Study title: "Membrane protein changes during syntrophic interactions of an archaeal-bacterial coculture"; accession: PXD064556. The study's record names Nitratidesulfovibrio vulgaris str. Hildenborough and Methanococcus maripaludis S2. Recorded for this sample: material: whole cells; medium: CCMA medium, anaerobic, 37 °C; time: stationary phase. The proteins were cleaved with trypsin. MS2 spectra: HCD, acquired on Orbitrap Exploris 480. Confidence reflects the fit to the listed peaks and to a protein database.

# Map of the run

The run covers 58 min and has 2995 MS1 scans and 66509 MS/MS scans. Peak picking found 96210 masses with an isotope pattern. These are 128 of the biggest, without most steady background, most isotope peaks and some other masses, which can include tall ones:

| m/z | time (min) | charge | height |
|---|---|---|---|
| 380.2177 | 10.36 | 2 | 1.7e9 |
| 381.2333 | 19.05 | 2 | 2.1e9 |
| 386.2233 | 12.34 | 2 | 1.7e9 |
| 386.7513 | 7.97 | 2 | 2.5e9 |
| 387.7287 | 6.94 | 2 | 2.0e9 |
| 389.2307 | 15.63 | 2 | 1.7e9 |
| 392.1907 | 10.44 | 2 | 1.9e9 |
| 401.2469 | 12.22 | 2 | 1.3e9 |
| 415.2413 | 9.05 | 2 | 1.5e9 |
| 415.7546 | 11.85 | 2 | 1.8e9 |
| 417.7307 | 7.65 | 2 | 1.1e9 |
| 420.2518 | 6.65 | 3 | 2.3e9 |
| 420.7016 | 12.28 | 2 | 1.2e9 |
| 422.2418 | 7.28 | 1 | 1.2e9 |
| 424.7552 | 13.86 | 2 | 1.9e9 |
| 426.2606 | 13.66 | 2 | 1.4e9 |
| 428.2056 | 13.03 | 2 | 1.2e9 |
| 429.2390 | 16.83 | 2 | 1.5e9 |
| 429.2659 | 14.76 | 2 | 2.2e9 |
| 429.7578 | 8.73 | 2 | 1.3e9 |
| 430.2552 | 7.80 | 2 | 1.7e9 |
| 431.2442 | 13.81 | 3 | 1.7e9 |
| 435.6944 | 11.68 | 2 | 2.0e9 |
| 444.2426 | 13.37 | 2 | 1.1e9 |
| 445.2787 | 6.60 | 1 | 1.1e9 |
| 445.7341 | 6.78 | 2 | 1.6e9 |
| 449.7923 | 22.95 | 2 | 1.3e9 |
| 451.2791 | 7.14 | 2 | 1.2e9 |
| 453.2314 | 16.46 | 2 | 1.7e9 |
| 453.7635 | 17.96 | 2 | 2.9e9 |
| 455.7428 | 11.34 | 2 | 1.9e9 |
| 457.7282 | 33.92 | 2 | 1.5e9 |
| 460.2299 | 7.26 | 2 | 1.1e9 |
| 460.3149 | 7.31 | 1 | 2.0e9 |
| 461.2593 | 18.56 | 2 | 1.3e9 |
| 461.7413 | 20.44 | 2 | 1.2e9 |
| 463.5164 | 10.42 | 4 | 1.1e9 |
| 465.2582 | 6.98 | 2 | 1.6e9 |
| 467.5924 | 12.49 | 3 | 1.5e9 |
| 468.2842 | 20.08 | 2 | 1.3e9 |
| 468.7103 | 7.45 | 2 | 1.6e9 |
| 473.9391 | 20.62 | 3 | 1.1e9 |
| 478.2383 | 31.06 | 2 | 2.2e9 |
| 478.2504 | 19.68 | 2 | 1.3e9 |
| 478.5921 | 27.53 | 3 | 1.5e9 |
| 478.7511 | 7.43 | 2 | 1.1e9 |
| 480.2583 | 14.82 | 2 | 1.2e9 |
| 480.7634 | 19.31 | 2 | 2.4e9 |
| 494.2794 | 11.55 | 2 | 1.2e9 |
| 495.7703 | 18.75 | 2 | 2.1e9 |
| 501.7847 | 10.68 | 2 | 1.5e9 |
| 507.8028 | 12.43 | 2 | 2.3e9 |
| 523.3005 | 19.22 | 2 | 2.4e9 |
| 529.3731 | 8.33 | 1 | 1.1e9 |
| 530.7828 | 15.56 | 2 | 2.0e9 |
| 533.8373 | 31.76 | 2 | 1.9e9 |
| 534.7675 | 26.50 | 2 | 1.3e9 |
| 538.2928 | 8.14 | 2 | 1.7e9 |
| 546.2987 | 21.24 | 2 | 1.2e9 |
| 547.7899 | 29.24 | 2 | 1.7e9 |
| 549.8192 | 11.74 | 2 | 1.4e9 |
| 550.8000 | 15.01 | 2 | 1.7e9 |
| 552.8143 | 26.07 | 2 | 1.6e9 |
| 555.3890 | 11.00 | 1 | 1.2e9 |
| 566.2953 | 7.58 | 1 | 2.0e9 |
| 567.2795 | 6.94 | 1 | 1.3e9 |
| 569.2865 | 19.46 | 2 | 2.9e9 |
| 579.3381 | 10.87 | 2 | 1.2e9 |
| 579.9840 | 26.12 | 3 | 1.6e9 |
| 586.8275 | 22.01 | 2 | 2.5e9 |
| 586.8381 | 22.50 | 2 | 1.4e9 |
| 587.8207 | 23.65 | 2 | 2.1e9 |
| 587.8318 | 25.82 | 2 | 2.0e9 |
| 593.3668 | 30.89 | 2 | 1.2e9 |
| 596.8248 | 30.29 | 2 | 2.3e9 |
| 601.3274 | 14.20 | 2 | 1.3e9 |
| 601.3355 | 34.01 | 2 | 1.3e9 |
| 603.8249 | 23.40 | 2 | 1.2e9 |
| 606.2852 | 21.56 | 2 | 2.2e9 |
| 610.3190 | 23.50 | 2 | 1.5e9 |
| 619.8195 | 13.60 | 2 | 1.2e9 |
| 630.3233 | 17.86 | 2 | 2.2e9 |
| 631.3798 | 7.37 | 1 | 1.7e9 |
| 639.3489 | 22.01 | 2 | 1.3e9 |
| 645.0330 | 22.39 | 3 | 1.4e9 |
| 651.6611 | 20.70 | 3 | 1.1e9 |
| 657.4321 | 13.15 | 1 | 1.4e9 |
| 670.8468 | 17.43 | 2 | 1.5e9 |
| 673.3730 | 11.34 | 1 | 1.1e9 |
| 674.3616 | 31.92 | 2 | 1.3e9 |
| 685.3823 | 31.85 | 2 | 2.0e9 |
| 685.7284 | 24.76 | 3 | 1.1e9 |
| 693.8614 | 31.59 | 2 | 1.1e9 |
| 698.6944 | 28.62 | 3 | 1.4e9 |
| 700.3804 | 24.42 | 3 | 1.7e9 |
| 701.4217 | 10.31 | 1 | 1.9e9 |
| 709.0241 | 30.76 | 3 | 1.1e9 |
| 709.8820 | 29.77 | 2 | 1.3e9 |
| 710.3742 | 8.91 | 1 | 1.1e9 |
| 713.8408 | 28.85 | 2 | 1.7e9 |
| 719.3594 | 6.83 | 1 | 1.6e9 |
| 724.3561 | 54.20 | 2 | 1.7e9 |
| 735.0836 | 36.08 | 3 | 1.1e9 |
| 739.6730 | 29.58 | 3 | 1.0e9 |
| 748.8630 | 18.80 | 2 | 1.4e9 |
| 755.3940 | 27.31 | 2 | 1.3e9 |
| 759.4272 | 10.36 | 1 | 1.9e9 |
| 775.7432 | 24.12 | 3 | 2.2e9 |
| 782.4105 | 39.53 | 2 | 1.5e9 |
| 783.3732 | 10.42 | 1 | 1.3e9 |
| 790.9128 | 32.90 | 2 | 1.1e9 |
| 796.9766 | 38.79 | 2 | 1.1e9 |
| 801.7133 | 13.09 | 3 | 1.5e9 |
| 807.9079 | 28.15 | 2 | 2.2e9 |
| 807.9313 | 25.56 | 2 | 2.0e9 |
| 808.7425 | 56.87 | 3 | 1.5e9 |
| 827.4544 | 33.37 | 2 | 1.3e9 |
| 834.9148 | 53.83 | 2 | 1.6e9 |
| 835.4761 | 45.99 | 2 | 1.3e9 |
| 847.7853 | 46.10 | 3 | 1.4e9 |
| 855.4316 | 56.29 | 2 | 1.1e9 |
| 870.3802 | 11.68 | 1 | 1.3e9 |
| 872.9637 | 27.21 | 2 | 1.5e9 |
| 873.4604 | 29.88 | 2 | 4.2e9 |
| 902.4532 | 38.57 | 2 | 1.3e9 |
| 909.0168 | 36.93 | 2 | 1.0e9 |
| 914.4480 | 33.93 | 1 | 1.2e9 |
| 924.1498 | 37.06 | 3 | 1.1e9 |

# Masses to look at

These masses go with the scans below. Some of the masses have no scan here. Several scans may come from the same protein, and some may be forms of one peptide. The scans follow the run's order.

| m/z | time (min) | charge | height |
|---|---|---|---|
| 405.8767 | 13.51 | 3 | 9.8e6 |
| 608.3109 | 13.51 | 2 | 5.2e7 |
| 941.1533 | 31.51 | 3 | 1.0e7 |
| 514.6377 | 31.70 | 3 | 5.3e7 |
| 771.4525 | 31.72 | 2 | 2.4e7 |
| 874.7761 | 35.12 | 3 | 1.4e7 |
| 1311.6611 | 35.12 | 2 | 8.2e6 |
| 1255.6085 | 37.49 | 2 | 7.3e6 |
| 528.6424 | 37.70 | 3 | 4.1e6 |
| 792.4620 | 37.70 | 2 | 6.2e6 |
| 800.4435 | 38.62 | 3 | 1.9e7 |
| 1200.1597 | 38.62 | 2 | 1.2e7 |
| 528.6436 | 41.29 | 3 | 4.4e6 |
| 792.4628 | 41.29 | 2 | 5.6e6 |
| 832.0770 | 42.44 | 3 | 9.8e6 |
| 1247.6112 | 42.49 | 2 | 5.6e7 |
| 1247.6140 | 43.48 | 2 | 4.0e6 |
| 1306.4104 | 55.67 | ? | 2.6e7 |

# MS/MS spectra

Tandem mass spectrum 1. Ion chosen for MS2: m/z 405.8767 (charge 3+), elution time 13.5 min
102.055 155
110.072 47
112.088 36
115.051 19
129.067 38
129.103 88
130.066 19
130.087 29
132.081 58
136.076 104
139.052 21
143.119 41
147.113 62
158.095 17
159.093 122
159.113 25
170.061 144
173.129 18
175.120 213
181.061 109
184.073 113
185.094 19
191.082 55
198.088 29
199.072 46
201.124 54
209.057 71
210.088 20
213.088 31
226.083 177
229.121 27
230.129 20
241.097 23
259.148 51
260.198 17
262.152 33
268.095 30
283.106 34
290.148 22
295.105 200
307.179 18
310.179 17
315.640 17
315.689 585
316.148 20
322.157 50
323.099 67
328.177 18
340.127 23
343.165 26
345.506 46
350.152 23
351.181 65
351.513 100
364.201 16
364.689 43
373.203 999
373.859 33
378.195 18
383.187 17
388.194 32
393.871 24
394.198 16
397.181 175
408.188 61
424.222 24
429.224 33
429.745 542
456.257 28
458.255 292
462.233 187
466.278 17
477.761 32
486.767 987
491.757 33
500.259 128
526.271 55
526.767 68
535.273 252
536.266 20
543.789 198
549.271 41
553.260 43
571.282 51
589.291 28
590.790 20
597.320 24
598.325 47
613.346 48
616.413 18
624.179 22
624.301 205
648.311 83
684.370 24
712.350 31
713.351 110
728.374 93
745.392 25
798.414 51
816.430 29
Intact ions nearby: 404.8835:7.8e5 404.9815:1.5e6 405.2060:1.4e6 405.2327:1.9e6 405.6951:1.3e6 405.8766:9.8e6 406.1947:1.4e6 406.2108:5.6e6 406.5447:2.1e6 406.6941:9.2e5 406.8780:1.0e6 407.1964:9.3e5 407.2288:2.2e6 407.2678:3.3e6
Fragment ions: y1 +R = 175.120 | y2 +D = 290.148 | y4++ +AR = 259.148 | y5++ +L = 315.689 | y6 +D = 745.392 | y6++ = 373.203 | y7++ +I = 429.745 | y8++ +G = 458.255 | y9++ +G = 486.767 | y10++ +N = 543.789 | y1-NH3 = 158.095 | y3-NH3 = 429.224 | y4-NH3 = 500.259 | y5-NH3 = 613.346 | y5-NH3++ = 307.179 | y6-NH3 = 728.374 | y6-H2O++ = 364.201 | y6-NH3++ = 364.689 | y9-H2O++ = 477.761 | y10-NH3++ = 535.273 | b2-H2O = 226.083 | b3-H2O = 283.106 | b4-H2O = 340.127 | a1 = 102.055 | int. GG = 115.051 | int. ID-CO = 201.124 | int. ID = 229.121 | int. GGID = 343.165 | int. DLAR = 456.257 | imm R-NH3 = 112.088
Assignment: ENGGIDLARDR
Confidence in the match: 99%
Alternative assignments: n/a

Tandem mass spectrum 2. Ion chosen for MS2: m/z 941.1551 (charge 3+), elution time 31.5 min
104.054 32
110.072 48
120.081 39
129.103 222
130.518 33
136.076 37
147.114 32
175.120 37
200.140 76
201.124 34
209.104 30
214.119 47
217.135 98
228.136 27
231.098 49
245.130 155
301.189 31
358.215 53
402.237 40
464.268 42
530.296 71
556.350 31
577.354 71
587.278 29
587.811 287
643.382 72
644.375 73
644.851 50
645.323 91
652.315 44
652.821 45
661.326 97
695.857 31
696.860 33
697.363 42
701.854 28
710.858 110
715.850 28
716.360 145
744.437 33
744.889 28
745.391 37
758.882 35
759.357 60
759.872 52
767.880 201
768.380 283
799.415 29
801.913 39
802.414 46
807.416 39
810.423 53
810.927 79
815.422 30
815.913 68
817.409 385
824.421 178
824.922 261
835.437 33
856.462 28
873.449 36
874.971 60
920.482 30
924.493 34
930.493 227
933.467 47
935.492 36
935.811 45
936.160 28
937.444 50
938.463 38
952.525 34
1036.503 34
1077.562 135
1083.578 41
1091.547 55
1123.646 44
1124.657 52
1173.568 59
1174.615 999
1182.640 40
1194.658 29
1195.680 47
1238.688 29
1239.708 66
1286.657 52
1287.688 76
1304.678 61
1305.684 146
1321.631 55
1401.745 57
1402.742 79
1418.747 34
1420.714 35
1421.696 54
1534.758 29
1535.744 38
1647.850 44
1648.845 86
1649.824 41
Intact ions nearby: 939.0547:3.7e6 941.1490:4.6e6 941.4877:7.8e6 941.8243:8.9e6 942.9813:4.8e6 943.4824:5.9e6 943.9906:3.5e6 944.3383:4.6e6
Fragment ions: y1 +K = 147.114 | y3 +GP = 301.189 | y4 +T = 402.237 | y5 +Q = 530.296 | y6 +D = 645.323 | y7 +A = 716.360 | y8 +T = 817.409 | y9 +I = 930.493 | y10 +F = 1077.562 | y11 +P = 1174.615 | y11++ = 587.811 | y12 +L = 1287.688 | y13 +N = 1401.745 | b2 +AK = 200.140 | b5 +KDL = 556.350 | b6 +S = 643.382 | b7 +T = 744.437 | b10 +SME = 1091.547 | b12 +TE = 1321.631 | b12++ = 661.326 | b13 +V = 1420.714 | b13++ = 710.858 | b14 +N = 1534.758 | b14++ = 767.880 | b15 +L = 1647.850 | b15++ = 824.421 | y1-H2O = 129.103 | b12-H2O++ = 652.315 | b13-H2O++ = 701.854 | b14-H2O++ = 758.882 | b14-NH3++ = 759.357 | b15-NH3++ = 815.913 | int. LS = 201.124 | int. VN = 214.119 | int. PF-CO = 217.135 | int. NL = 228.136 | int. ET = 231.098 | int. PF = 245.130 | int. LPF = 358.215 | imm M = 104.054 | imm F = 120.081 | b12-H2O++ iso1 = 652.821 | b14++ iso1 = 768.380 | b15++ iso1 = 824.922 | y13 iso1 = 1402.742 | b15 iso1 = 1648.845
Assignment: AKKDLSTSMETEVNLPFITADQTGPK
Confidence in the match: 99%
Alternative assignments: n/a

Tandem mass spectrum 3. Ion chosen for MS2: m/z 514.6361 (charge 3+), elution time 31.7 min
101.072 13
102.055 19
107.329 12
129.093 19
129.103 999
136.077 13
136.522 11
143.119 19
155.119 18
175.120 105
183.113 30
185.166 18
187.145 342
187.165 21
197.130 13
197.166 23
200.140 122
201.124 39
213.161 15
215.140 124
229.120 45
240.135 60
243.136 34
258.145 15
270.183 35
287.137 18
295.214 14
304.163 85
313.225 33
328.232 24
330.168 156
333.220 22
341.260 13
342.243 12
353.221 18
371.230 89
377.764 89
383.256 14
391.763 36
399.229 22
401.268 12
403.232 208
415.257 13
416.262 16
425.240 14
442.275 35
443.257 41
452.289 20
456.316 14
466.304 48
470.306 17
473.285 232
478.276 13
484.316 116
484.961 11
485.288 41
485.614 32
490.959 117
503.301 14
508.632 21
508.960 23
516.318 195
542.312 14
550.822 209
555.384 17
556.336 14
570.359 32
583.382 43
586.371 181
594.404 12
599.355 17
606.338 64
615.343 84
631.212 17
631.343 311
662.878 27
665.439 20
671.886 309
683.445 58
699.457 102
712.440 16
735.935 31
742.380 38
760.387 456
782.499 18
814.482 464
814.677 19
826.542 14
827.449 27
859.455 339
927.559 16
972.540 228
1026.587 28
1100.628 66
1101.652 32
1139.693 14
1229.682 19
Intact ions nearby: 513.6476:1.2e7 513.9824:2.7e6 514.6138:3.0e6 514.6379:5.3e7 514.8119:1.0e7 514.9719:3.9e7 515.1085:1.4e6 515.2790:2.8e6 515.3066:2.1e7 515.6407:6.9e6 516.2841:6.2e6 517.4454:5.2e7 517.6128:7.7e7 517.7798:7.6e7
Fragment ions: y1 +R = 175.120 | y2 +E = 304.163 | y3 +V = 403.232 | y4 +L = 516.318 | y5 +D = 631.343 | y6 +E = 760.387 | y7 +V = 859.455 | y8 +L = 972.540 | y9 +K = 1100.628 | y9++ = 550.822 | y10 +E = 1229.682 | y10++ = 615.343 | y11++ +L = 671.886 | y12++ +K = 735.935 | y12+++ = 490.959 | b2 +AK = 200.140 | b3 +L = 313.225 | b5 +EK = 570.359 | b6 +L = 683.445 | b7++ +V = 391.763 | b9 +ED = 1026.587 | y2-NH3 = 287.137 | y6-H2O = 742.380 | y9-NH3++ = 542.312 | y10-H2O++ = 606.338 | y11-H2O++ = 662.878 | b2-NH3 = 183.113 | b3-H2O = 295.214 | b4-NH3 = 425.240 | b6-H2O = 665.439 | b6-H2O++ = 333.220 | prec-H2O+++ = 508.632 | prec-NH3+++ = 508.960 | int. LV-CO = 185.166 | int. VE-CO = 201.124 | int. LV = 213.161 | int. VE = 229.120 | int. EK-H2O = 240.135 | int. LE = 243.136 | int. EK = 258.145 | int. KLE-H2O = 353.221 | int. KLE = 371.230 | int. LEKL = 484.316 | imm E = 102.055
Assignment: AKLEKLVEDLVER
Confidence in the match: 99%
Alternative assignments: n/a
Probable second peptide in the scan: TLDLIGQLR [z=2] - b2 = 215.140 | b3 = 330.168 | y3 = 416.262 | y4 = 473.285 | b5 = 556.336 | y5 = 586.371 | y6 = 699.457 | y7 = 814.482

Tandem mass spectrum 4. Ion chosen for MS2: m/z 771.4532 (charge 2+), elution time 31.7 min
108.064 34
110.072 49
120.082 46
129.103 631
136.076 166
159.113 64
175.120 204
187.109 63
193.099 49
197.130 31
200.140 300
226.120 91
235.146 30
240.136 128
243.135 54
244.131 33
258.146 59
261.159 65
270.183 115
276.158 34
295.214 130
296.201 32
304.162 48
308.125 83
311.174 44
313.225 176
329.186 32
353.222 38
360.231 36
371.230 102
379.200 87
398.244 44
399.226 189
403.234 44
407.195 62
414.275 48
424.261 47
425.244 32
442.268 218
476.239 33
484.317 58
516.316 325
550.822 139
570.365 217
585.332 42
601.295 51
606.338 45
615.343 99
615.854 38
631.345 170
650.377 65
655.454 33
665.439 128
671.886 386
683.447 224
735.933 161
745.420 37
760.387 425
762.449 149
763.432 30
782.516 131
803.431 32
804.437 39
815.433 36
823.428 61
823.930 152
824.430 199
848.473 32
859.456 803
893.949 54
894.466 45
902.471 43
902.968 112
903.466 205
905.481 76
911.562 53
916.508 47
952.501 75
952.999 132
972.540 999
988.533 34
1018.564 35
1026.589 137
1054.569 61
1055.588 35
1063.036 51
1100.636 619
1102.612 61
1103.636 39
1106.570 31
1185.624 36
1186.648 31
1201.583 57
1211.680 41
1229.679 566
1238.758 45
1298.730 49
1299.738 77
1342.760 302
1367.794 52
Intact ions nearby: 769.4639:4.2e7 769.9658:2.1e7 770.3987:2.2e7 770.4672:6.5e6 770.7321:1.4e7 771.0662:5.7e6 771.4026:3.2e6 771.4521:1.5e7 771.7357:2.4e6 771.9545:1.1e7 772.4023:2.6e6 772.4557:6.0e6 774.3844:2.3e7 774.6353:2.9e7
The same neutral mass as scan 3, in a different charge state and at about the same time. Recurring here: scan 3's y7, y8, y9, y9++, y10, y10++, y11++ and y12++.
Fragment ions: y1 +R = 175.120 | y2 +E = 304.162 | y3 +V = 403.234 | y4 +L = 516.316 | y5 +D = 631.345 | y6 +E = 760.387 | y7 +V = 859.456 | y8 +L = 972.540 | y9 +K = 1100.636 | y9++ = 550.822 | y10 +E = 1229.679 | y10++ = 615.343 | y11 +L = 1342.760 | y11++ = 671.886 | y12++ +K = 735.933 | b2 +AK = 200.140 | b3 +L = 313.225 | b4 +E = 442.268 | b5 +K = 570.365 | b6 +L = 683.447 | b7 +V = 782.516 | b8 +E = 911.562 | b9 +D = 1026.589 | b12 +LVE = 1367.794 | y10-H2O = 1211.680 | y10-H2O++ = 606.338 | b3-H2O = 295.214 | b3-NH3 = 296.201 | b4-H2O = 424.261 | b4-NH3 = 425.244 | b6-H2O = 665.439 | a4 = 414.275 | a6 = 655.454 | prec-H2O++ = 762.449 | int. EK-H2O = 240.136 | int. LE = 243.135 | int. EK = 258.146 | int. KLE-H2O = 353.222 | int. KLE = 371.230 | int. LEKL = 484.317
Assignment: AKLEKLVEDLVER
Confidence in the match: 99%
Alternative assignments: n/a
Probable second peptide in the scan: VSGYVGTPSYLMHLAQKAEEK [z=3] - b2 = 187.109 | b3 = 244.131 | y2 = 276.158 | b4 = 407.195 | y4 = 476.239 | y7 = 803.431 | y8 = 916.508

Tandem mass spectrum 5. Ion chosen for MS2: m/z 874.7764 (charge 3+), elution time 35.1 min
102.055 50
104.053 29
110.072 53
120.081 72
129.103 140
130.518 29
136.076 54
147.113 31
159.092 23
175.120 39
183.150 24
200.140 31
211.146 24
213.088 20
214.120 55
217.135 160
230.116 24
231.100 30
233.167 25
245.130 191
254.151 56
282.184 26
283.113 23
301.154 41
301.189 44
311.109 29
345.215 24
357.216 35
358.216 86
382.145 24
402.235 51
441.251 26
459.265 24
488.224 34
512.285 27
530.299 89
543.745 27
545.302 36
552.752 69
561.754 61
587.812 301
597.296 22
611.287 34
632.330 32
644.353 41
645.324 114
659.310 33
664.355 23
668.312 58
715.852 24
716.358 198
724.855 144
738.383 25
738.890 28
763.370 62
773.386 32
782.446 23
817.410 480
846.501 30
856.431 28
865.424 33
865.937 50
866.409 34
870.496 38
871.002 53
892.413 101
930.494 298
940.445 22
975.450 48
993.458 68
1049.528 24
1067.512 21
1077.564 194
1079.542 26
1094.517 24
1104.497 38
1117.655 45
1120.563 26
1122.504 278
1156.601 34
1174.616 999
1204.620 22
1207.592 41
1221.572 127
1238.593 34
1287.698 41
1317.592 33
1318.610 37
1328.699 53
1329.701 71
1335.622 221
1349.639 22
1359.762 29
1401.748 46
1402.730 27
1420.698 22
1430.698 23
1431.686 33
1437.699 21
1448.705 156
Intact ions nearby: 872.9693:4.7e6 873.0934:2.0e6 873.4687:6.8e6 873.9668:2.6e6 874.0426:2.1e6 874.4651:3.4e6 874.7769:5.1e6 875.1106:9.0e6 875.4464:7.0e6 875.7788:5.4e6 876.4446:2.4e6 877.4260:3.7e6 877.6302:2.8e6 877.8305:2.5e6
Relative to scan 2, this peptide measures about 199.14 Da lighter. Recurring here: that scan's y7, y8, y9, y10, y11, y11++, y12 and y13. Moved by the same mass, divided by the ion's charge: scan 2's b5 to 357.216 (b3 here), b7 to 545.302 (b5 here), b10 to 892.413 (b8 here), b12 to 1122.504 (b10 here), b12++ to 561.754 (b10++ here).
Fragment ions: y1 +K = 147.113 | y3 +GP = 301.189 | y4 +T = 402.235 | y5 +Q = 530.299 | y6 +D = 645.324 | y7 +A = 716.358 | y8 +T = 817.410 | y9 +I = 930.494 | y10 +F = 1077.564 | y11 +P = 1174.616 | y11++ = 587.812 | y12 +L = 1287.698 | y12++ = 644.353 | y13 +N = 1401.748 | b3 +KDL = 357.216 | b5 +ST = 545.302 | b6 +S = 632.330 | b7 +M = 763.370 | b8 +E = 892.413 | b9 +T = 993.458 | b10 +E = 1122.504 | b10++ = 561.754 | b11 +V = 1221.572 | b11++ = 611.287 | b12 +N = 1335.622 | b12++ = 668.312 | b13 +L = 1448.705 | b13++ = 724.855 | b14++ +P = 773.386 | b23++ = 1238.593 | y1-H2O = 129.103 | y5-H2O = 512.285 | y11-H2O = 1156.601 | b9-H2O = 975.450 | b9-H2O++ = 488.224 | b10-H2O = 1104.497 | b10-H2O++ = 552.752 | b12-H2O = 1317.592 | b12-NH3 = 1318.610 | b12-H2O++ = 659.310 | b13-H2O = 1430.698 | b13-NH3 = 1431.686 | b13-H2O++ = 715.852 | a13 = 1420.698 | int. LP-CO = 183.150 | int. LP = 211.146 | int. ET-H2O = 213.088 | int. VN = 214.120 | int. PF-CO = 217.135 | int. QT = 230.116 | int. ET = 231.100 | int. PF = 245.130 | int. LPF = 358.216 | int. PFIT = 459.265 | imm E = 102.055 | imm M = 104.053 | imm F = 120.081
Assignment: KDLSTSMETEVNLPFITADQTGPK
Confidence in the match: 99%
Alternative assignments: n/a

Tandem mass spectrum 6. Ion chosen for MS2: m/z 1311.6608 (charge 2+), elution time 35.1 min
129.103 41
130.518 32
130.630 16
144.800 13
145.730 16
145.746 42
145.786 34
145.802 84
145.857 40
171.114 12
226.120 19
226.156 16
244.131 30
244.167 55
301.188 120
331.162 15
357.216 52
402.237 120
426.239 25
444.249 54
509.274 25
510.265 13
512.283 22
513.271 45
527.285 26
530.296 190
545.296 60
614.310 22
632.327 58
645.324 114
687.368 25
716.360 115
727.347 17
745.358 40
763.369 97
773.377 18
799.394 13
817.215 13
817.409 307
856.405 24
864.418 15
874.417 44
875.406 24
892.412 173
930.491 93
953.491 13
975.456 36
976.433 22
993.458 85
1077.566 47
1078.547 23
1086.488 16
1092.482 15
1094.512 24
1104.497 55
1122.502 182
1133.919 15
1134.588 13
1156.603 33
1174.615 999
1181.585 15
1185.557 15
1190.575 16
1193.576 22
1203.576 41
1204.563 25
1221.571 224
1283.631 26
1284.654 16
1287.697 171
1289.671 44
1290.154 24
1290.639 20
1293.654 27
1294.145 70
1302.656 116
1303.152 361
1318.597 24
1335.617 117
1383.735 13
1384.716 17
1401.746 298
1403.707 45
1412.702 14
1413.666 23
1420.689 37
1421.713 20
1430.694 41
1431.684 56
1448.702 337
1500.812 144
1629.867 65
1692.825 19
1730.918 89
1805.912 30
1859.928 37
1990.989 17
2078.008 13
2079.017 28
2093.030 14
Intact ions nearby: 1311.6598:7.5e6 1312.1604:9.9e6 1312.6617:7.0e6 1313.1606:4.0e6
Same neutral mass as scan 5, at another charge and at about the same time. The peaks in common include that scan's y6, y7, y8, y9, y10, y11, y12 and y13.
Fragment ions: y2 +PK = 244.167 | y3 +G = 301.188 | y4 +T = 402.237 | y5 +Q = 530.296 | y6 +D = 645.324 | y7 +A = 716.360 | y8 +T = 817.409 | y9 +I = 930.491 | y10 +F = 1077.566 | y11 +P = 1174.615 | y12 +L = 1287.697 | y13 +N = 1401.746 | y14 +V = 1500.812 | y15 +E = 1629.867 | y16 +T = 1730.918 | y18 +ME = 1990.989 | y19 +S = 2078.008 | b2 +KD = 244.131 | b3 +L = 357.216 | b4 +S = 444.249 | b5 +T = 545.296 | b6 +S = 632.327 | b7 +M = 763.369 | b8 +E = 892.412 | b9 +T = 993.458 | b10 +E = 1122.502 | b11 +V = 1221.571 | b12 +N = 1335.617 | b13 +L = 1448.702 | b14++ +P = 773.377 | b15 +F = 1692.825 | b16 +I = 1805.912 | b19 +TAD = 2093.030 | y1-H2O = 129.103 | y2-H2O = 226.156 | y5-H2O = 512.283 | y5-NH3 = 513.271 | y8-H2O = 799.394 | y11-H2O = 1156.603 | y13-H2O = 1383.735 | y13-NH3 = 1384.716 | y22-NH3++ = 1181.585 | b2-H2O = 226.120 | b4-H2O = 426.239 | b5-H2O = 527.285 | b7-H2O = 745.358 | b9-H2O = 975.456 | b9-NH3 = 976.433 | b10-H2O = 1104.497 | b12-NH3 = 1318.597 | b13-H2O = 1430.694 | b13-NH3 = 1431.684 | a8 = 864.418 | a10 = 1094.512 | a11 = 1193.576 | prec-H2O++ = 1302.656 | prec-NH3++ = 1303.152 | y19 iso1 = 2079.017
Assignment: KDLSTSMETEVNLPFITADQTGPK
Confidence in the match: 99%
Alternative assignments: n/a

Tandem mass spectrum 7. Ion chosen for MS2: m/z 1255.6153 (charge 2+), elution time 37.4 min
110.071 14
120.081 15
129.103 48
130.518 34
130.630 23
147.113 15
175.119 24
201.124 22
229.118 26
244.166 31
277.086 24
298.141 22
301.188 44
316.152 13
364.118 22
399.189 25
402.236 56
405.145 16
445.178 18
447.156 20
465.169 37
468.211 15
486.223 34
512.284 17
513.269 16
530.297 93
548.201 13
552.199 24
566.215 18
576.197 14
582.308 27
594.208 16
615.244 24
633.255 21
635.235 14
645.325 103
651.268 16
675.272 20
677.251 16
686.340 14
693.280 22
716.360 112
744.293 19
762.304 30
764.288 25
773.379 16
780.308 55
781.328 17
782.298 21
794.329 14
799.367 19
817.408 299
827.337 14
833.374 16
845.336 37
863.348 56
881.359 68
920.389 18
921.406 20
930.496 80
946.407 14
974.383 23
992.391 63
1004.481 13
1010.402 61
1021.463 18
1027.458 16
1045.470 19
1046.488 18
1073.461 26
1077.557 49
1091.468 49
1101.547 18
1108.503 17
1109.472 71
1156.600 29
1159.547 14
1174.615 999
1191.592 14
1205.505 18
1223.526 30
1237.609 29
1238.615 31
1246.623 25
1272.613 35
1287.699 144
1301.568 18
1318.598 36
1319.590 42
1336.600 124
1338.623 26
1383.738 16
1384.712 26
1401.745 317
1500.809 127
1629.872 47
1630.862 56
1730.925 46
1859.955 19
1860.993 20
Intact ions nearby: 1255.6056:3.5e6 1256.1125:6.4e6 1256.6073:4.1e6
Compared with scan 6, the neutral mass is about 112.09 Da lighter. Shared peaks include scan 6's y8, y9, y10, y11, y12, y13, y14 and y15. Shifted by that mass: scan 6's b7 to 651.268 (b6 here), b8 to 780.308 (b7 here), b9 to 881.359 (b8 here), b10 to 1010.402 (b9 here), b11 to 1109.472 (b10 here).
Fragment ions: y1 +K = 147.113 | y2 +P = 244.166 | y3 +G = 301.188 | y4 +T = 402.236 | y5 +Q = 530.297 | y6 +D = 645.325 | y7 +A = 716.360 | y8 +T = 817.408 | y9 +I = 930.496 | y10 +F = 1077.557 | y11 +P = 1174.615 | y12 +L = 1287.699 | y13 +N = 1401.745 | y14 +V = 1500.809 | y15 +E = 1629.872 | y17 +ET = 1859.955 | b2 +DL = 229.118 | b3 +S = 316.152 | b6 +TSM[+15.9949] = 651.268 | b7 +E = 780.308 | b8 +T = 881.359 | b9 +E = 1010.402 | b10 +V = 1109.472 | b11 +N = 1223.526 | b12 +L = 1336.600 | y1-H2O = 129.103 | y5-H2O = 512.284 | y5-NH3 = 513.269 | y11-H2O = 1156.600 | y13-H2O = 1383.738 | y13-NH3 = 1384.712 | b3-H2O = 298.141 | b4-H2O = 399.189 | b5-H2O = 486.223 | b6-H2O = 633.255 | b7-H2O = 762.304 | b8-H2O = 863.348 | b9-CH4SO = 946.407 | b9-H2O = 992.391 | b10-CH4SO = 1045.470 | b10-H2O = 1091.468 | b11-H2O = 1205.505 | b12-H2O = 1318.598 | a2 = 201.124 | int. M[+15.9949]E = 277.086 | int. SM[+15.9949]E = 364.118 | int. TSM[+15.9949]E = 465.169 | imm F = 120.081 | y15 iso1 = 1630.862
Assignment: DLSTSM[+15.9949]ETEVNLPFITADQTGPK
Confidence in the match: 99%
Alternative assignments: n/a

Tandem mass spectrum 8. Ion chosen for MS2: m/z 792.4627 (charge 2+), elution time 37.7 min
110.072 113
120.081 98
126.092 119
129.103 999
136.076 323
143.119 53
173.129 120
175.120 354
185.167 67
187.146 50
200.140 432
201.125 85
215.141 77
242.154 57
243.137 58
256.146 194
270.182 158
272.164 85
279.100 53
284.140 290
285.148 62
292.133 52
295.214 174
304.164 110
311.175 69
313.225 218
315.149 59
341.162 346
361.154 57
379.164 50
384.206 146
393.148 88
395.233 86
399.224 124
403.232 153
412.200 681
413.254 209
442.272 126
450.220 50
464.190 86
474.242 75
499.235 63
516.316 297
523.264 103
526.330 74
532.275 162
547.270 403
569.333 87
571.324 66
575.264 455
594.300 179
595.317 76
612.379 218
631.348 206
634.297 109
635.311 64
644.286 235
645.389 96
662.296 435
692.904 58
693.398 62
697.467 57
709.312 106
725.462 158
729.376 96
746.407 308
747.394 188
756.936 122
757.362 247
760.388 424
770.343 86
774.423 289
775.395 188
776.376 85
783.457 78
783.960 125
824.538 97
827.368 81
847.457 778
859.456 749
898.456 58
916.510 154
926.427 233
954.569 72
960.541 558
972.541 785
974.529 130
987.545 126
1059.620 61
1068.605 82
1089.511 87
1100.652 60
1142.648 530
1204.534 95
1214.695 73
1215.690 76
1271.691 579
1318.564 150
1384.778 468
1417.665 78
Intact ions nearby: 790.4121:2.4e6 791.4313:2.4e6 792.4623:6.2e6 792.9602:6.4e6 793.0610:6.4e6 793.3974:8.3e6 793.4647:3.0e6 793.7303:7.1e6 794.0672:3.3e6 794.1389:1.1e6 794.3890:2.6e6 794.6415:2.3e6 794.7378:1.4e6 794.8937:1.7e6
Against scan 4, this peptide measures about 42.02 Da heavier. Recurring here: scan 4's y1, y2, y3, y4, y5, y6, y7 and y8. Moved by the same mass: that scan's b5 to 612.379, b6 to 725.462, b7 to 824.538, b9 to 1068.605, y9 to 1142.648.
Fragment ions: y1 +R = 175.120 | y2 +E = 304.164 | y3 +V = 403.232 | y4 +L = 516.316 | y5 +D = 631.348 | y6 +E = 760.388 | y7 +V = 859.456 | y8 +L = 972.541 | y9 +K[+42.0106] = 1142.648 | y10 +E = 1271.691 | y11 +L = 1384.778 | y12++ +K = 756.936 | b2 +AK = 200.140 | b3 +L = 313.225 | b4 +E = 442.272 | b5 +K[+42.0106] = 612.379 | b6 +L = 725.462 | b7 +V = 824.538 | b9 +ED = 1068.605 | b3-H2O = 295.214 | a6 = 697.467 | prec-H2O++ = 783.457 | int. LEK[+42.0106]L = 526.330 | imm K(ac)-NH3 = 126.092 | imm K(ac) = 143.119 | prec-H2O++ iso1 = 783.960
Assignment: AKLEK[+42.0106]LVEDLVER
Confidence in the match: 99%
Alternative assignments: n/a

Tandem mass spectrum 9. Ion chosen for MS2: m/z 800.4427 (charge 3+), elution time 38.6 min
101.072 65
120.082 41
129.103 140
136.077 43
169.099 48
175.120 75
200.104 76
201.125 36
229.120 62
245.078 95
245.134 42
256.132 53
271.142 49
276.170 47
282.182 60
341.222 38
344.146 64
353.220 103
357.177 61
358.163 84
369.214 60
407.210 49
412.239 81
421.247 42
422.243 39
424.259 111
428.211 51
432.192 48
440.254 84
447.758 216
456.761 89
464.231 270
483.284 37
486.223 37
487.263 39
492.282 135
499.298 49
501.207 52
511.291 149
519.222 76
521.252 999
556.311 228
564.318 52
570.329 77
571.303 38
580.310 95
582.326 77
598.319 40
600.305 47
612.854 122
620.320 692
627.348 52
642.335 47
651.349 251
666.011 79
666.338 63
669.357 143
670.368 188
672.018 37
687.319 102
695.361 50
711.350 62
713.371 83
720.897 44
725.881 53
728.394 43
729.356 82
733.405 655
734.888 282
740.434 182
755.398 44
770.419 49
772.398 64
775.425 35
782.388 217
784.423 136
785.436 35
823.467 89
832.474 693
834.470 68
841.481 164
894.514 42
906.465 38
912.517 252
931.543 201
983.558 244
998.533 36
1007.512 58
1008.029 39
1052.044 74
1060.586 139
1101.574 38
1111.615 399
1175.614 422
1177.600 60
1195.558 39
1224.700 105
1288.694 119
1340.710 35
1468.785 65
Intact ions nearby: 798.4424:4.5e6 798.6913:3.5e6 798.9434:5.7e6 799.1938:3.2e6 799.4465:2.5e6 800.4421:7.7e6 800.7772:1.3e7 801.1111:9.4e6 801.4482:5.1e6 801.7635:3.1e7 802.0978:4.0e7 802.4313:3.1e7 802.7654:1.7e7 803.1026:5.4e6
Fragment ions: y1 +R = 175.120 | y2 +T = 276.170 | y3 +M = 407.210 | y4 +G = 464.231 | y5 +G = 521.252 | y6 +V = 620.320 | y7 +L = 733.405 | y8 +V = 832.474 | y9 +V = 931.543 | y10 +E = 1060.586 | y11 +D = 1175.614 | y12 +I = 1288.694 | b6 = 570.329 | b7 +G = 627.348 | b8 +L = 740.434 | b9 +T = 841.481 | b9++ = 421.247 | b10 +A = 912.517 | b10++ = 456.761 | b11 +A = 983.558 | b11++ = 492.282 | b12 +Q = 1111.615 | b12++ = 556.311 | b13 +I = 1224.700 | b13++ = 612.854 | b14++ +D = 670.368 | b15++ +E = 734.888 | b16++ +V = 784.423 | b9-H2O = 823.467 | b9-H2O++ = 412.239 | b10-H2O = 894.514 | b10-H2O++ = 447.758 | b15-H2O++ = 725.881 | b16-H2O++ = 775.425 | int. AQ = 200.104 | int. ID-CO = 201.125 | int. ID = 229.120 | int. DE = 245.078 | int. AAQ = 271.142 | int. DEV = 344.146 | int. QID = 357.177 | int. IDE = 358.163 | int. QIDE = 486.223 | imm Q = 101.072
Assignment: KALADAGLTAAQIDEVVLVGGMTR
Confidence in the match: 99%
Alternative assignments: n/a

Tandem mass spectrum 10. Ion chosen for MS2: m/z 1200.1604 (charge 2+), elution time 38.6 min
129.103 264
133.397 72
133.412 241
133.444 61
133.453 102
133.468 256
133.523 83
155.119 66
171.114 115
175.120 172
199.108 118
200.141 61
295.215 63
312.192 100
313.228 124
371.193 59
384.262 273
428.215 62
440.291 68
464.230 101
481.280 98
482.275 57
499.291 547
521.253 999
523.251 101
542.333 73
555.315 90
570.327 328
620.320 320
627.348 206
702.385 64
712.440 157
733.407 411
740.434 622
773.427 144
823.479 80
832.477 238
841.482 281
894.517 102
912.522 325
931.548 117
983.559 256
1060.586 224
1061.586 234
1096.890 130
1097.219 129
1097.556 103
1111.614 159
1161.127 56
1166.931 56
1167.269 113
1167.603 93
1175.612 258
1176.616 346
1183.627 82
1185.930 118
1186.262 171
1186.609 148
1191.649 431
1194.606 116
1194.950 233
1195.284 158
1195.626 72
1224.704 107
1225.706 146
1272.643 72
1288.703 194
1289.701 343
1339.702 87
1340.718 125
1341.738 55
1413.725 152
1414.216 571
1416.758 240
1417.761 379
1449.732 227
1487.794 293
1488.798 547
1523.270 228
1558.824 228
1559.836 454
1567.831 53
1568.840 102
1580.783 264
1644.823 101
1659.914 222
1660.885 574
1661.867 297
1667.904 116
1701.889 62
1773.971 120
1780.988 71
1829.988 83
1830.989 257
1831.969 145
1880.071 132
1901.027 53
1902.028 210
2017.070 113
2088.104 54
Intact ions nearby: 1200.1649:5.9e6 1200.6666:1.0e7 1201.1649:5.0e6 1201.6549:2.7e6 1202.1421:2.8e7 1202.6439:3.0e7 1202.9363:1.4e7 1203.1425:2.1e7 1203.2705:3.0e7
The same neutral mass as scan 9, at another charge and at about the same time. Recurring here: scan 9's y5, y6, y7, y8, y9, y10, y11 and y12.
Fragment ions: y1 +R = 175.120 | y4 +GMT = 464.230 | y5 +G = 521.253 | y6 +V = 620.320 | y7 +L = 733.407 | y8 +V = 832.477 | y9 +V = 931.548 | y10 +E = 1060.586 | y11 +D = 1175.612 | y12 +I = 1288.703 | y13 +Q = 1416.758 | y14 +A = 1487.794 | y15 +A = 1558.824 | y18 +GLT = 1829.988 | y19 +A = 1901.027 | b2 +KA = 200.141 | b3 +L = 313.228 | b4 +A = 384.262 | b5 +D = 499.291 | b6 +A = 570.327 | b7 +G = 627.348 | b8 +L = 740.434 | b9 +T = 841.482 | b10 +A = 912.522 | b11 +A = 983.559 | b12 +Q = 1111.614 | b13 +I = 1224.704 | b16 +DEV = 1567.831 | b3-H2O = 295.215 | b5-H2O = 481.280 | b9-H2O = 823.479 | b10-H2O = 894.517 | a6 = 542.333 | a8 = 712.440 | prec-NH3++ = 1191.649 | int. GL = 171.114 | int. ALAD = 371.193 | int. AQID = 428.215 | y10 iso1 = 1061.586 | y11 iso1 = 1176.616 | b13 iso1 = 1225.706 | y13 iso1 = 1417.761
Assignment: KALADAGLTAAQIDEVVLVGGMTR
Confidence in the match: 99%
Alternative assignments: n/a

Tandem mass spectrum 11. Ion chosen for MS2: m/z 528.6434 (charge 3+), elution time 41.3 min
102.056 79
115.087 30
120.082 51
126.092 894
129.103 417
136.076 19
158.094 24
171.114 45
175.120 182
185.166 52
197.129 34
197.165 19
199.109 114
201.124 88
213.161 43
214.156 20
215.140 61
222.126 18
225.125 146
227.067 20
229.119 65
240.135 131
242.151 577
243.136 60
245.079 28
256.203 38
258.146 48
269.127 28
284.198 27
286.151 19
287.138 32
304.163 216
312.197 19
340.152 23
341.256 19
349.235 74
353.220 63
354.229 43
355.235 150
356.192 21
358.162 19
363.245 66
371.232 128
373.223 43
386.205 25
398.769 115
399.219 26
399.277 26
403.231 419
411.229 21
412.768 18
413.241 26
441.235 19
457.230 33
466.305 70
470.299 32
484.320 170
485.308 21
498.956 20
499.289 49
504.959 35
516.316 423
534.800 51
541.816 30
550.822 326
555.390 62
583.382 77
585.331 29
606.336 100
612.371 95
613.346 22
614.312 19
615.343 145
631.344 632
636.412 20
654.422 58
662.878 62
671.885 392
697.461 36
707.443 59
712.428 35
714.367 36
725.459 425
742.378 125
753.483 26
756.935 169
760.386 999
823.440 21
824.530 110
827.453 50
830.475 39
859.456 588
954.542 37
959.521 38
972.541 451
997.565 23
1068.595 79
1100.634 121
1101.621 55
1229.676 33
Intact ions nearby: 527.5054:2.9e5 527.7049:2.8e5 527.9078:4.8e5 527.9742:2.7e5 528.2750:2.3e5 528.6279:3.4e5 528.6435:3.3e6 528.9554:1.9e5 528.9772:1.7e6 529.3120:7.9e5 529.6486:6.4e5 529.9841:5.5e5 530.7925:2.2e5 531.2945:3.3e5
Same neutral mass as scan 8, in a different charge state, but 4 min later. A modification may sit on another residue here, which would move the fragments between the two sites. The peaks in common include scan 8's y2, y3, y4, y5, y6, y7, y8 and y12++.
Fragment ions: y1 +R = 175.120 | y2 +E = 304.163 | y3 +V = 403.231 | y4 +L = 516.316 | y5 +D = 631.344 | y6 +E = 760.386 | y7 +V = 859.456 | y8 +L = 972.541 | y9 +K = 1100.634 | y9++ = 550.822 | y10 +E = 1229.676 | y10++ = 615.343 | y11++ +L = 671.885 | y12++ +K[+42.0106] = 756.935 | y12+++ = 504.959 | b2 +AK[+42.0106] = 242.151 | b3 +L = 355.235 | b5 +EK = 612.371 | b6 +L = 725.459 | b7 +V = 824.530 | b7++ = 412.768 | b9 +ED = 1068.595 | b9++ = 534.800 | y1-NH3 = 158.094 | y2-H2O = 286.151 | y2-NH3 = 287.138 | y3-NH3 = 386.205 | y4-NH3 = 499.289 | y5-NH3 = 614.312 | y6-H2O = 742.378 | y9-H2O++ = 541.816 | y10-H2O++ = 606.336 | y11-H2O++ = 662.878 | b2-NH3 = 225.125 | b6-H2O = 707.443 | b6-H2O++ = 354.229 | a2 = 214.156 | a6 = 697.461 | int. LV-CO = 185.166 | int. VE-CO = 201.124 | int. LV = 213.161 | int. LE-CO = 215.140 | int. ED-H2O = 227.067 | int. VE = 229.119 | int. EK-H2O = 240.135 | int. LE = 243.136 | int. ED = 245.079 | int. K[+42.0106]L-CO = 256.203 | int. EK = 258.146 | int. K[+42.0106]L = 284.198 | int. EDL-H2O = 340.152 | int. KLV = 341.256 | int. LEK-H2O = 353.220 | int. EDL = 358.162 | int. LEK = 371.232 | int. K[+42.0106]LE = 413.241 | int. LVED = 457.230 | int. EKLV = 470.299 | imm E = 102.056 | imm K(ac)-NH3 = 126.092
Assignment: AK[+42.0106]LEKLVEDLVER
Confidence in the match: 99%
Alternative assignments: n/a

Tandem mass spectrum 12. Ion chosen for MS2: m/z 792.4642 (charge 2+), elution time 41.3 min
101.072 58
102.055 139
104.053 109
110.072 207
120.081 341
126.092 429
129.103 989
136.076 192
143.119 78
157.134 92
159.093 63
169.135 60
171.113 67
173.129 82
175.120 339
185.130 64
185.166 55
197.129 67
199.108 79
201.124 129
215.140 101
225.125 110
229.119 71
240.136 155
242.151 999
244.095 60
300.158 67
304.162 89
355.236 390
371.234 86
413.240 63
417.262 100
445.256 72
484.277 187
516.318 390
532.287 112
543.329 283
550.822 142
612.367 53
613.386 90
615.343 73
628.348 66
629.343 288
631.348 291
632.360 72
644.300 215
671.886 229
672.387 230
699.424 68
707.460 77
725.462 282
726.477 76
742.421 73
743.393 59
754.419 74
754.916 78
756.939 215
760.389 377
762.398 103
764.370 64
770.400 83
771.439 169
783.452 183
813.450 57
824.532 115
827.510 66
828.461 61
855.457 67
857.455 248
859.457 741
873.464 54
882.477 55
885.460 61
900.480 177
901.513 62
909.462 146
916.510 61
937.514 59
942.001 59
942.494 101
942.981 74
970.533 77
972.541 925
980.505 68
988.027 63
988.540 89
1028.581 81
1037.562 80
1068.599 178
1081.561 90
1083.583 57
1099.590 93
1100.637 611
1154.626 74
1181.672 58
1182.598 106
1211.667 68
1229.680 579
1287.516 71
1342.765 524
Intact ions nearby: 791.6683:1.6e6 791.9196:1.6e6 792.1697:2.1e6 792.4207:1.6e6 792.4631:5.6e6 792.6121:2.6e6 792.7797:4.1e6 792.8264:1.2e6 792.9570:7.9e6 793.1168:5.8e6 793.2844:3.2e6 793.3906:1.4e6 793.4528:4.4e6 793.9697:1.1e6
The same precursor as scan 8, but 4 min later. A modification may sit on another residue here, which would move the fragments between the two sites. The peaks in common include scan 8's y1, y2, y4, y5, y6, y7, y8 and y12++.
Fragment ions: y1 +R = 175.120 | y2 +E = 304.162 | y4 +LV = 516.318 | y5 +D = 631.348 | y6 +E = 760.389 | y7 +V = 859.457 | y8 +L = 972.541 | y9 +K = 1100.637 | y9++ = 550.822 | y10 +E = 1229.680 | y10++ = 615.343 | y11 +L = 1342.765 | y11++ = 671.886 | y12++ +K[+42.0106] = 756.939 | b2 +AK[+42.0106] = 242.151 | b3 +L = 355.236 | b4 +E = 484.277 | b6 +KL = 725.462 | b7 +V = 824.532 | b9 +ED = 1068.599 | y10-H2O = 1211.667 | b2-NH3 = 225.125 | b11-NH3++ = 632.360 | prec-H2O++ = 783.452 | int. VE-CO = 201.124 | int. VE = 229.119 | int. K[+42.0106]LE = 413.240 | imm E = 102.055 | imm K(ac)-NH3 = 126.092 | imm K(ac) = 143.119 | y11++ iso1 = 672.387
Assignment: AK[+42.0106]LEKLVEDLVER
Confidence in the match: 90%
Alternative assignments: n/a
Probable second peptide in the scan: RAEGTEPPKVIVTEFNNVTTAFMVSGVNR [z=4] - y4 = 445.256 | y5 = 532.287 | b6 = 644.300 | y7 = 762.398 | y8 = 909.462 | y9 = 980.505 | y11 = 1182.598

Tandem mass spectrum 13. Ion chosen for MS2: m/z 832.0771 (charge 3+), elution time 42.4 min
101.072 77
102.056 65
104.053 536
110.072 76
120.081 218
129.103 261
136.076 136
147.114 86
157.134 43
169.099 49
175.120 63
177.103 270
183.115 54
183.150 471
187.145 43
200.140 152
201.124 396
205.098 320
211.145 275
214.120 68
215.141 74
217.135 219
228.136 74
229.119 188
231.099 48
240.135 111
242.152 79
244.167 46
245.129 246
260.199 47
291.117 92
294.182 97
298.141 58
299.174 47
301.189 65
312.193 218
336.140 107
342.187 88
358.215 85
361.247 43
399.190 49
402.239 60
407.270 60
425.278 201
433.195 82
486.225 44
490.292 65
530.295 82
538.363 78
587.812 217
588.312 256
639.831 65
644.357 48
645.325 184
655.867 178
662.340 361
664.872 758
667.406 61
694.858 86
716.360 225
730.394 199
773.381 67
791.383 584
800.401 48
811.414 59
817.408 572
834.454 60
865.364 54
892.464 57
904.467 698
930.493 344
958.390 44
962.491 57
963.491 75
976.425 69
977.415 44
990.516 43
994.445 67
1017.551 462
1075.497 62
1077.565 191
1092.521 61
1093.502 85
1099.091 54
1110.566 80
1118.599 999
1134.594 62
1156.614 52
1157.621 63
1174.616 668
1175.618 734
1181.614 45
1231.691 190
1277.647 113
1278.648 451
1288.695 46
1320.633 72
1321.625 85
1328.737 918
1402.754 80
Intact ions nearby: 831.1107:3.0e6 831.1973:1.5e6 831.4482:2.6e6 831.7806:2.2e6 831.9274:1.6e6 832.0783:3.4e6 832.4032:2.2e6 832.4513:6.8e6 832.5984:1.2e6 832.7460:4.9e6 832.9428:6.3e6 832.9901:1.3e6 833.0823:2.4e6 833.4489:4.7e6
Relative to scan 7, the neutral mass is about 16.01 Da lighter. The peaks in common include that scan's y4, y5, y6, y7, y8, y9, y10 and y11. Shifted by that mass: scan 7's b8 to 865.364.
Fragment ions: y1 +K = 147.114 | y2 +P = 244.167 | y3 +G = 301.189 | y4 +T = 402.239 | y5 +Q = 530.295 | y6 +D = 645.325 | y7 +A = 716.360 | y8 +T = 817.408 | y9 +I = 930.493 | y10 +F = 1077.565 | y11 +P = 1174.616 | y11++ = 587.812 | y12++ +L = 644.357 | b2 +DL = 229.119 | b8 = 865.364 | y1-H2O = 129.103 | y11-H2O = 1156.614 | b3-H2O = 298.141 | b4-H2O = 399.190 | b5-H2O = 486.225 | a2 = 201.124 | int. LPF = 358.215 | imm Q = 101.072 | imm E = 102.056 | imm M = 104.053 | imm F = 120.081 | y11++ iso1 = 588.312 | y11-H2O iso1 = 1157.621 | y11 iso1 = 1175.618
Assignment: DLSTSMETEVNLPFITADQTGPK
Confidence in the match: 99%
Alternative assignments: n/a
Probable second peptide in the scan: GFMPITLIEGDETIK [z=2] - b2 = 205.098 | y2 = 260.199 | b3 = 336.140 | y3 = 361.247 | b4 = 433.195 | y4 = 490.292 | y6 = 662.340 | y7 = 791.383 | y8 = 904.467 | y9 = 1017.551 | y10 = 1118.599 | y11 = 1231.691 | y12 = 1328.737

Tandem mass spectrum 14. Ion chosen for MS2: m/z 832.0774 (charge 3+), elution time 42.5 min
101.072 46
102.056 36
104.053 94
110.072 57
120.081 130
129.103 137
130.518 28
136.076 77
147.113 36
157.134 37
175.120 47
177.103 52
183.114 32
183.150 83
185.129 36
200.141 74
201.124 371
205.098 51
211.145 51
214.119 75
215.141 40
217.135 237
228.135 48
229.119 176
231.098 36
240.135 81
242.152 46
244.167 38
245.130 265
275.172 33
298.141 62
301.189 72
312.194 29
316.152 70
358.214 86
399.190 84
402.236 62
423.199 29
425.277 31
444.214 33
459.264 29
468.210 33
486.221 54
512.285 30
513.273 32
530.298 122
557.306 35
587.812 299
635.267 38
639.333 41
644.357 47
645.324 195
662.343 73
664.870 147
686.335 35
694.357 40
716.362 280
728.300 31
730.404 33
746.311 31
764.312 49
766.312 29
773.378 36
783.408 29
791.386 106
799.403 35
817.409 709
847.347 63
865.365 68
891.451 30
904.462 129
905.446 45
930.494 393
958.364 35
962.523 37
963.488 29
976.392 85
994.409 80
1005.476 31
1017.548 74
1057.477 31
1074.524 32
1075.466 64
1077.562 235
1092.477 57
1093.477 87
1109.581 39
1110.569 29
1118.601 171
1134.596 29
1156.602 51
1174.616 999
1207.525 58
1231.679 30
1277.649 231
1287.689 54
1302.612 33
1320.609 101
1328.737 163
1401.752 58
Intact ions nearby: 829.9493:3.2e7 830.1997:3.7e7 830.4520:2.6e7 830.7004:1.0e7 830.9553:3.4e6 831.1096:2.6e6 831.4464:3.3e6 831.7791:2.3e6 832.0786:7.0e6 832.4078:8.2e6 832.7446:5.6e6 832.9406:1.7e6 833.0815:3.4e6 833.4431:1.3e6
The same precursor as scan 13 and at about the same time. Recurring here: scan 13's y6, y7, y8, y9, y10, y11, y11++ and y12++.
Fragment ions: y1 +K = 147.113 | y2 +P = 244.167 | y3 +G = 301.189 | y4 +T = 402.236 | y5 +Q = 530.298 | y6 +D = 645.324 | y7 +A = 716.362 | y8 +T = 817.409 | y9 +I = 930.494 | y10 +F = 1077.562 | y11 +P = 1174.616 | y11++ = 587.812 | y12 +L = 1287.689 | y12++ = 644.357 | y13 +N = 1401.752 | b2 +DL = 229.119 | b3 +S = 316.152 | b7 = 764.312 | b8 +T = 865.365 | b9 +E = 994.409 | b10 +V = 1093.477 | b11 +N = 1207.525 | b12 +L = 1320.609 | y1-H2O = 129.103 | y5-H2O = 512.285 | y5-NH3 = 513.273 | y8-H2O = 799.403 | y11-H2O = 1156.602 | b3-H2O = 298.141 | b4-H2O = 399.190 | b5-H2O = 486.221 | b7-H2O = 746.311 | b8-H2O = 847.347 | b9-H2O = 976.392 | b10-H2O = 1075.466 | a2 = 201.124 | int. LP-CO = 183.150 | int. NL-CO = 200.141 | int. LP = 211.145 | int. VN = 214.119 | int. IT = 215.141 | int. PF-CO = 217.135 | int. NL = 228.135 | int. ET = 231.098 | int. PF = 245.130 | int. LPF = 358.214 | int. TEVN = 444.214 | int. PFIT = 459.264 | imm Q = 101.072 | imm E = 102.056 | imm M = 104.053 | imm F = 120.081
Assignment: DLSTSMETEVNLPFITADQTGPK
Confidence in the match: 99%
Alternative assignments: n/a
Probable second peptide in the scan: GFMPITLIEGDETIK [z=2] - b2 = 205.098 | y6 = 662.343 | y7 = 791.386 | y8 = 904.462 | y9 = 1017.548 | y10 = 1118.601 | y11 = 1231.679 | y12 = 1328.737

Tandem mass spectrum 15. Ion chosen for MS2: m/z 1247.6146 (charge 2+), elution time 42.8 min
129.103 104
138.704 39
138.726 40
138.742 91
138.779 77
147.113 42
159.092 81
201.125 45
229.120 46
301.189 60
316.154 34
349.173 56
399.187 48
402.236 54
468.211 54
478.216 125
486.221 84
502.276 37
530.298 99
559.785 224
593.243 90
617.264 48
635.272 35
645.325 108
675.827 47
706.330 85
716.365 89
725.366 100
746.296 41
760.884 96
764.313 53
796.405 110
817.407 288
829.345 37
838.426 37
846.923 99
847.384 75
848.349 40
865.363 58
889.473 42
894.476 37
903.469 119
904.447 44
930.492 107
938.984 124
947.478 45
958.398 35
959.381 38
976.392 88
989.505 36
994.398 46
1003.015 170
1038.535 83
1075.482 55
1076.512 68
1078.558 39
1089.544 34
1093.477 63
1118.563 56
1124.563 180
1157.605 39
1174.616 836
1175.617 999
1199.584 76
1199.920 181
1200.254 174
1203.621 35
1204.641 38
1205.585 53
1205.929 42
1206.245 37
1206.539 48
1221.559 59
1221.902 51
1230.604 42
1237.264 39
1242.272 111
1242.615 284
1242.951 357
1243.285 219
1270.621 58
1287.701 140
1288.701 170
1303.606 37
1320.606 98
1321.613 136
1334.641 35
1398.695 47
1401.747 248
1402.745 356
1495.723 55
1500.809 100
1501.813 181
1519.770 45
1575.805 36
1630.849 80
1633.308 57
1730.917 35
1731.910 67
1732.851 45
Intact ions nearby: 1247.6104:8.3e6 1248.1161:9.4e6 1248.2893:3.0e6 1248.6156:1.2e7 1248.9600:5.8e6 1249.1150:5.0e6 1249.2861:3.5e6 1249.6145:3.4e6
Same neutral mass as scan 14, at another charge and at about the same time. Recurring here: scan 14's y5, y6, y7, y8, y9, y11, y12 and y13.
Fragment ions: y1 +K = 147.113 | y3 +GP = 301.189 | y4 +T = 402.236 | y5 +Q = 530.298 | y6 +D = 645.325 | y7 +A = 716.365 | y8 +T = 817.407 | y9 +I = 930.492 | y11 +PF = 1174.616 | y12 +L = 1287.701 | y13 +N = 1401.747 | y14 +V = 1500.809 | y16 +TE = 1730.917 | b2 +DL = 229.120 | b3 +S = 316.154 | b6 +TSM = 635.272 | b7 +E = 764.313 | b8 +T = 865.363 | b9 +E = 994.398 | b10 +V = 1093.477 | b12 +NL = 1320.606 | y1-H2O = 129.103 | y11-NH3 = 1157.605 | y21-H2O++ = 1124.563 | b4-H2O = 399.187 | b5-H2O = 486.221 | b6-H2O = 617.264 | b7-H2O = 746.296 | b9-H2O = 976.392 | b10-H2O = 1075.482 | a2 = 201.125 | y11 iso1 = 1175.617 | y12 iso1 = 1288.701 | b12 iso1 = 1321.613 | y13 iso1 = 1402.745 | y14 iso1 = 1501.813 | y16 iso1 = 1731.910
Assignment: DLSTSMETEVNLPFITADQTGPK
Confidence in the match: 99%
Alternative assignments: n/a

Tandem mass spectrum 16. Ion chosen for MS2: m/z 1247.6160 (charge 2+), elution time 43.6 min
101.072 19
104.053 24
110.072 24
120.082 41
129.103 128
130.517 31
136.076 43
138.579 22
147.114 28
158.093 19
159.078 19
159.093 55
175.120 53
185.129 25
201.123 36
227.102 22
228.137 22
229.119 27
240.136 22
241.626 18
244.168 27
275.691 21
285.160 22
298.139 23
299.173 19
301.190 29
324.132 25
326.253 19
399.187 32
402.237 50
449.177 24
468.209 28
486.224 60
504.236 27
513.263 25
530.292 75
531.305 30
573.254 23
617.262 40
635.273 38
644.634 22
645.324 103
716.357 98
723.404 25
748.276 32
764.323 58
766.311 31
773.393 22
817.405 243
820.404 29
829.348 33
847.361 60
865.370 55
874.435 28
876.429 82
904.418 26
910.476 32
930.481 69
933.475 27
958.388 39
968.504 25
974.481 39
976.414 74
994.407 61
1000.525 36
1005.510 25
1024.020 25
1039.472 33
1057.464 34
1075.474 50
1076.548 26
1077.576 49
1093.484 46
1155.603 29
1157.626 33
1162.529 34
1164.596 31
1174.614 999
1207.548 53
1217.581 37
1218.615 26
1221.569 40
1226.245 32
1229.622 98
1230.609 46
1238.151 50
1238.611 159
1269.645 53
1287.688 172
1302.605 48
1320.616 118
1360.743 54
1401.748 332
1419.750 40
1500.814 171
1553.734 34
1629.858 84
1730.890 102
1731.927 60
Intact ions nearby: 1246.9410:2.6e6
Same precursor as scan 15. Shared peaks include that scan's y7, y8, y9, y11, y12, y13, y14 and y16.
Fragment ions: y1 +K = 147.114 | y2 +P = 244.168 | y3 +G = 301.190 | y4 +T = 402.237 | y5 +Q = 530.292 | y6 +D = 645.324 | y7 +A = 716.357 | y8 +T = 817.405 | y9 +I = 930.481 | y10 +F = 1077.576 | y11 +P = 1174.614 | y12 +L = 1287.688 | y13 +N = 1401.748 | y14 +V = 1500.814 | y15 +E = 1629.858 | y16 +T = 1730.890 | b2 +DL = 229.119 | b5 +STS = 504.236 | b6 +M = 635.273 | b7 +E = 764.323 | b8 +T = 865.370 | b9 +E = 994.407 | b10 +V = 1093.484 | b12 +NL = 1320.616 | y1-H2O = 129.103 | y5-NH3 = 513.263 | b3-H2O = 298.139 | b4-H2O = 399.187 | b5-H2O = 486.224 | b6-H2O = 617.262 | b8-H2O = 847.361 | b9-H2O = 976.414 | b10-H2O = 1075.474 | b12-H2O = 1302.605 | a2 = 201.123 | prec-H2O++ = 1238.611 | int. TG = 159.078 | int. NL = 228.137 | imm Q = 101.072 | imm M = 104.053 | imm F = 120.082
Assignment: DLSTSMETEVNLPFITADQTGPK
Confidence in the match: 99%
Alternative assignments: n/a

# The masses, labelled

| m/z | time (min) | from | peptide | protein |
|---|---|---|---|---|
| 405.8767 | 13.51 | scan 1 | ENGGIDLARDR | dnaK |
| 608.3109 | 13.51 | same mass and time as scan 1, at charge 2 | ENGGIDLARDR | dnaK |
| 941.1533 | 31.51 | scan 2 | AKKDLSTSMETEVNLPFITADQTGPK | dnaK |
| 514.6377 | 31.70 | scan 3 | AKLEKLVEDLVER | dnaK |
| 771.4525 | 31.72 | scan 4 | AKLEKLVEDLVER | dnaK |
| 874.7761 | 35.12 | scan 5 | KDLSTSMETEVNLPFITADQTGPK | dnaK |
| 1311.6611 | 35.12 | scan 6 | KDLSTSMETEVNLPFITADQTGPK | dnaK |
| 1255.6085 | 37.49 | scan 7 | DLSTSM[+15.9949]ETEVNLPFITADQTGPK | dnaK |
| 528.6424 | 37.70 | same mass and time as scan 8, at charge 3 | AKLEK[+42.0106]LVEDLVER | dnaK |
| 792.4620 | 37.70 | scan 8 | AKLEK[+42.0106]LVEDLVER | dnaK |
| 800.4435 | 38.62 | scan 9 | KALADAGLTAAQIDEVVLVGGMTR | dnaK |
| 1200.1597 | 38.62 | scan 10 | KALADAGLTAAQIDEVVLVGGMTR | dnaK |
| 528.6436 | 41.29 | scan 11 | AK[+42.0106]LEKLVEDLVER | dnaK |
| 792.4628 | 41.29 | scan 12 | AK[+42.0106]LEKLVEDLVER | dnaK |
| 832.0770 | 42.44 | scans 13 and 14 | DLSTSMETEVNLPFITADQTGPK | dnaK |
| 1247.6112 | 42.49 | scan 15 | DLSTSMETEVNLPFITADQTGPK | dnaK |
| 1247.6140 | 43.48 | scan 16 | DLSTSMETEVNLPFITADQTGPK | dnaK |
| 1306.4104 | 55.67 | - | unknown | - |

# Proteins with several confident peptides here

- Scans 1, 2, 3, 4, 5, 6, 7, 8, 9, 10, 11, 12, 13, 14, 15 and 16: 6 peptides of Chaperone protein DnaK (dnaK, Q72DW8, Nitratidesulfovibrio vulgaris). These scans cover residues 241-251, 264-289, 298-310 and 317-340 of its 636 residues.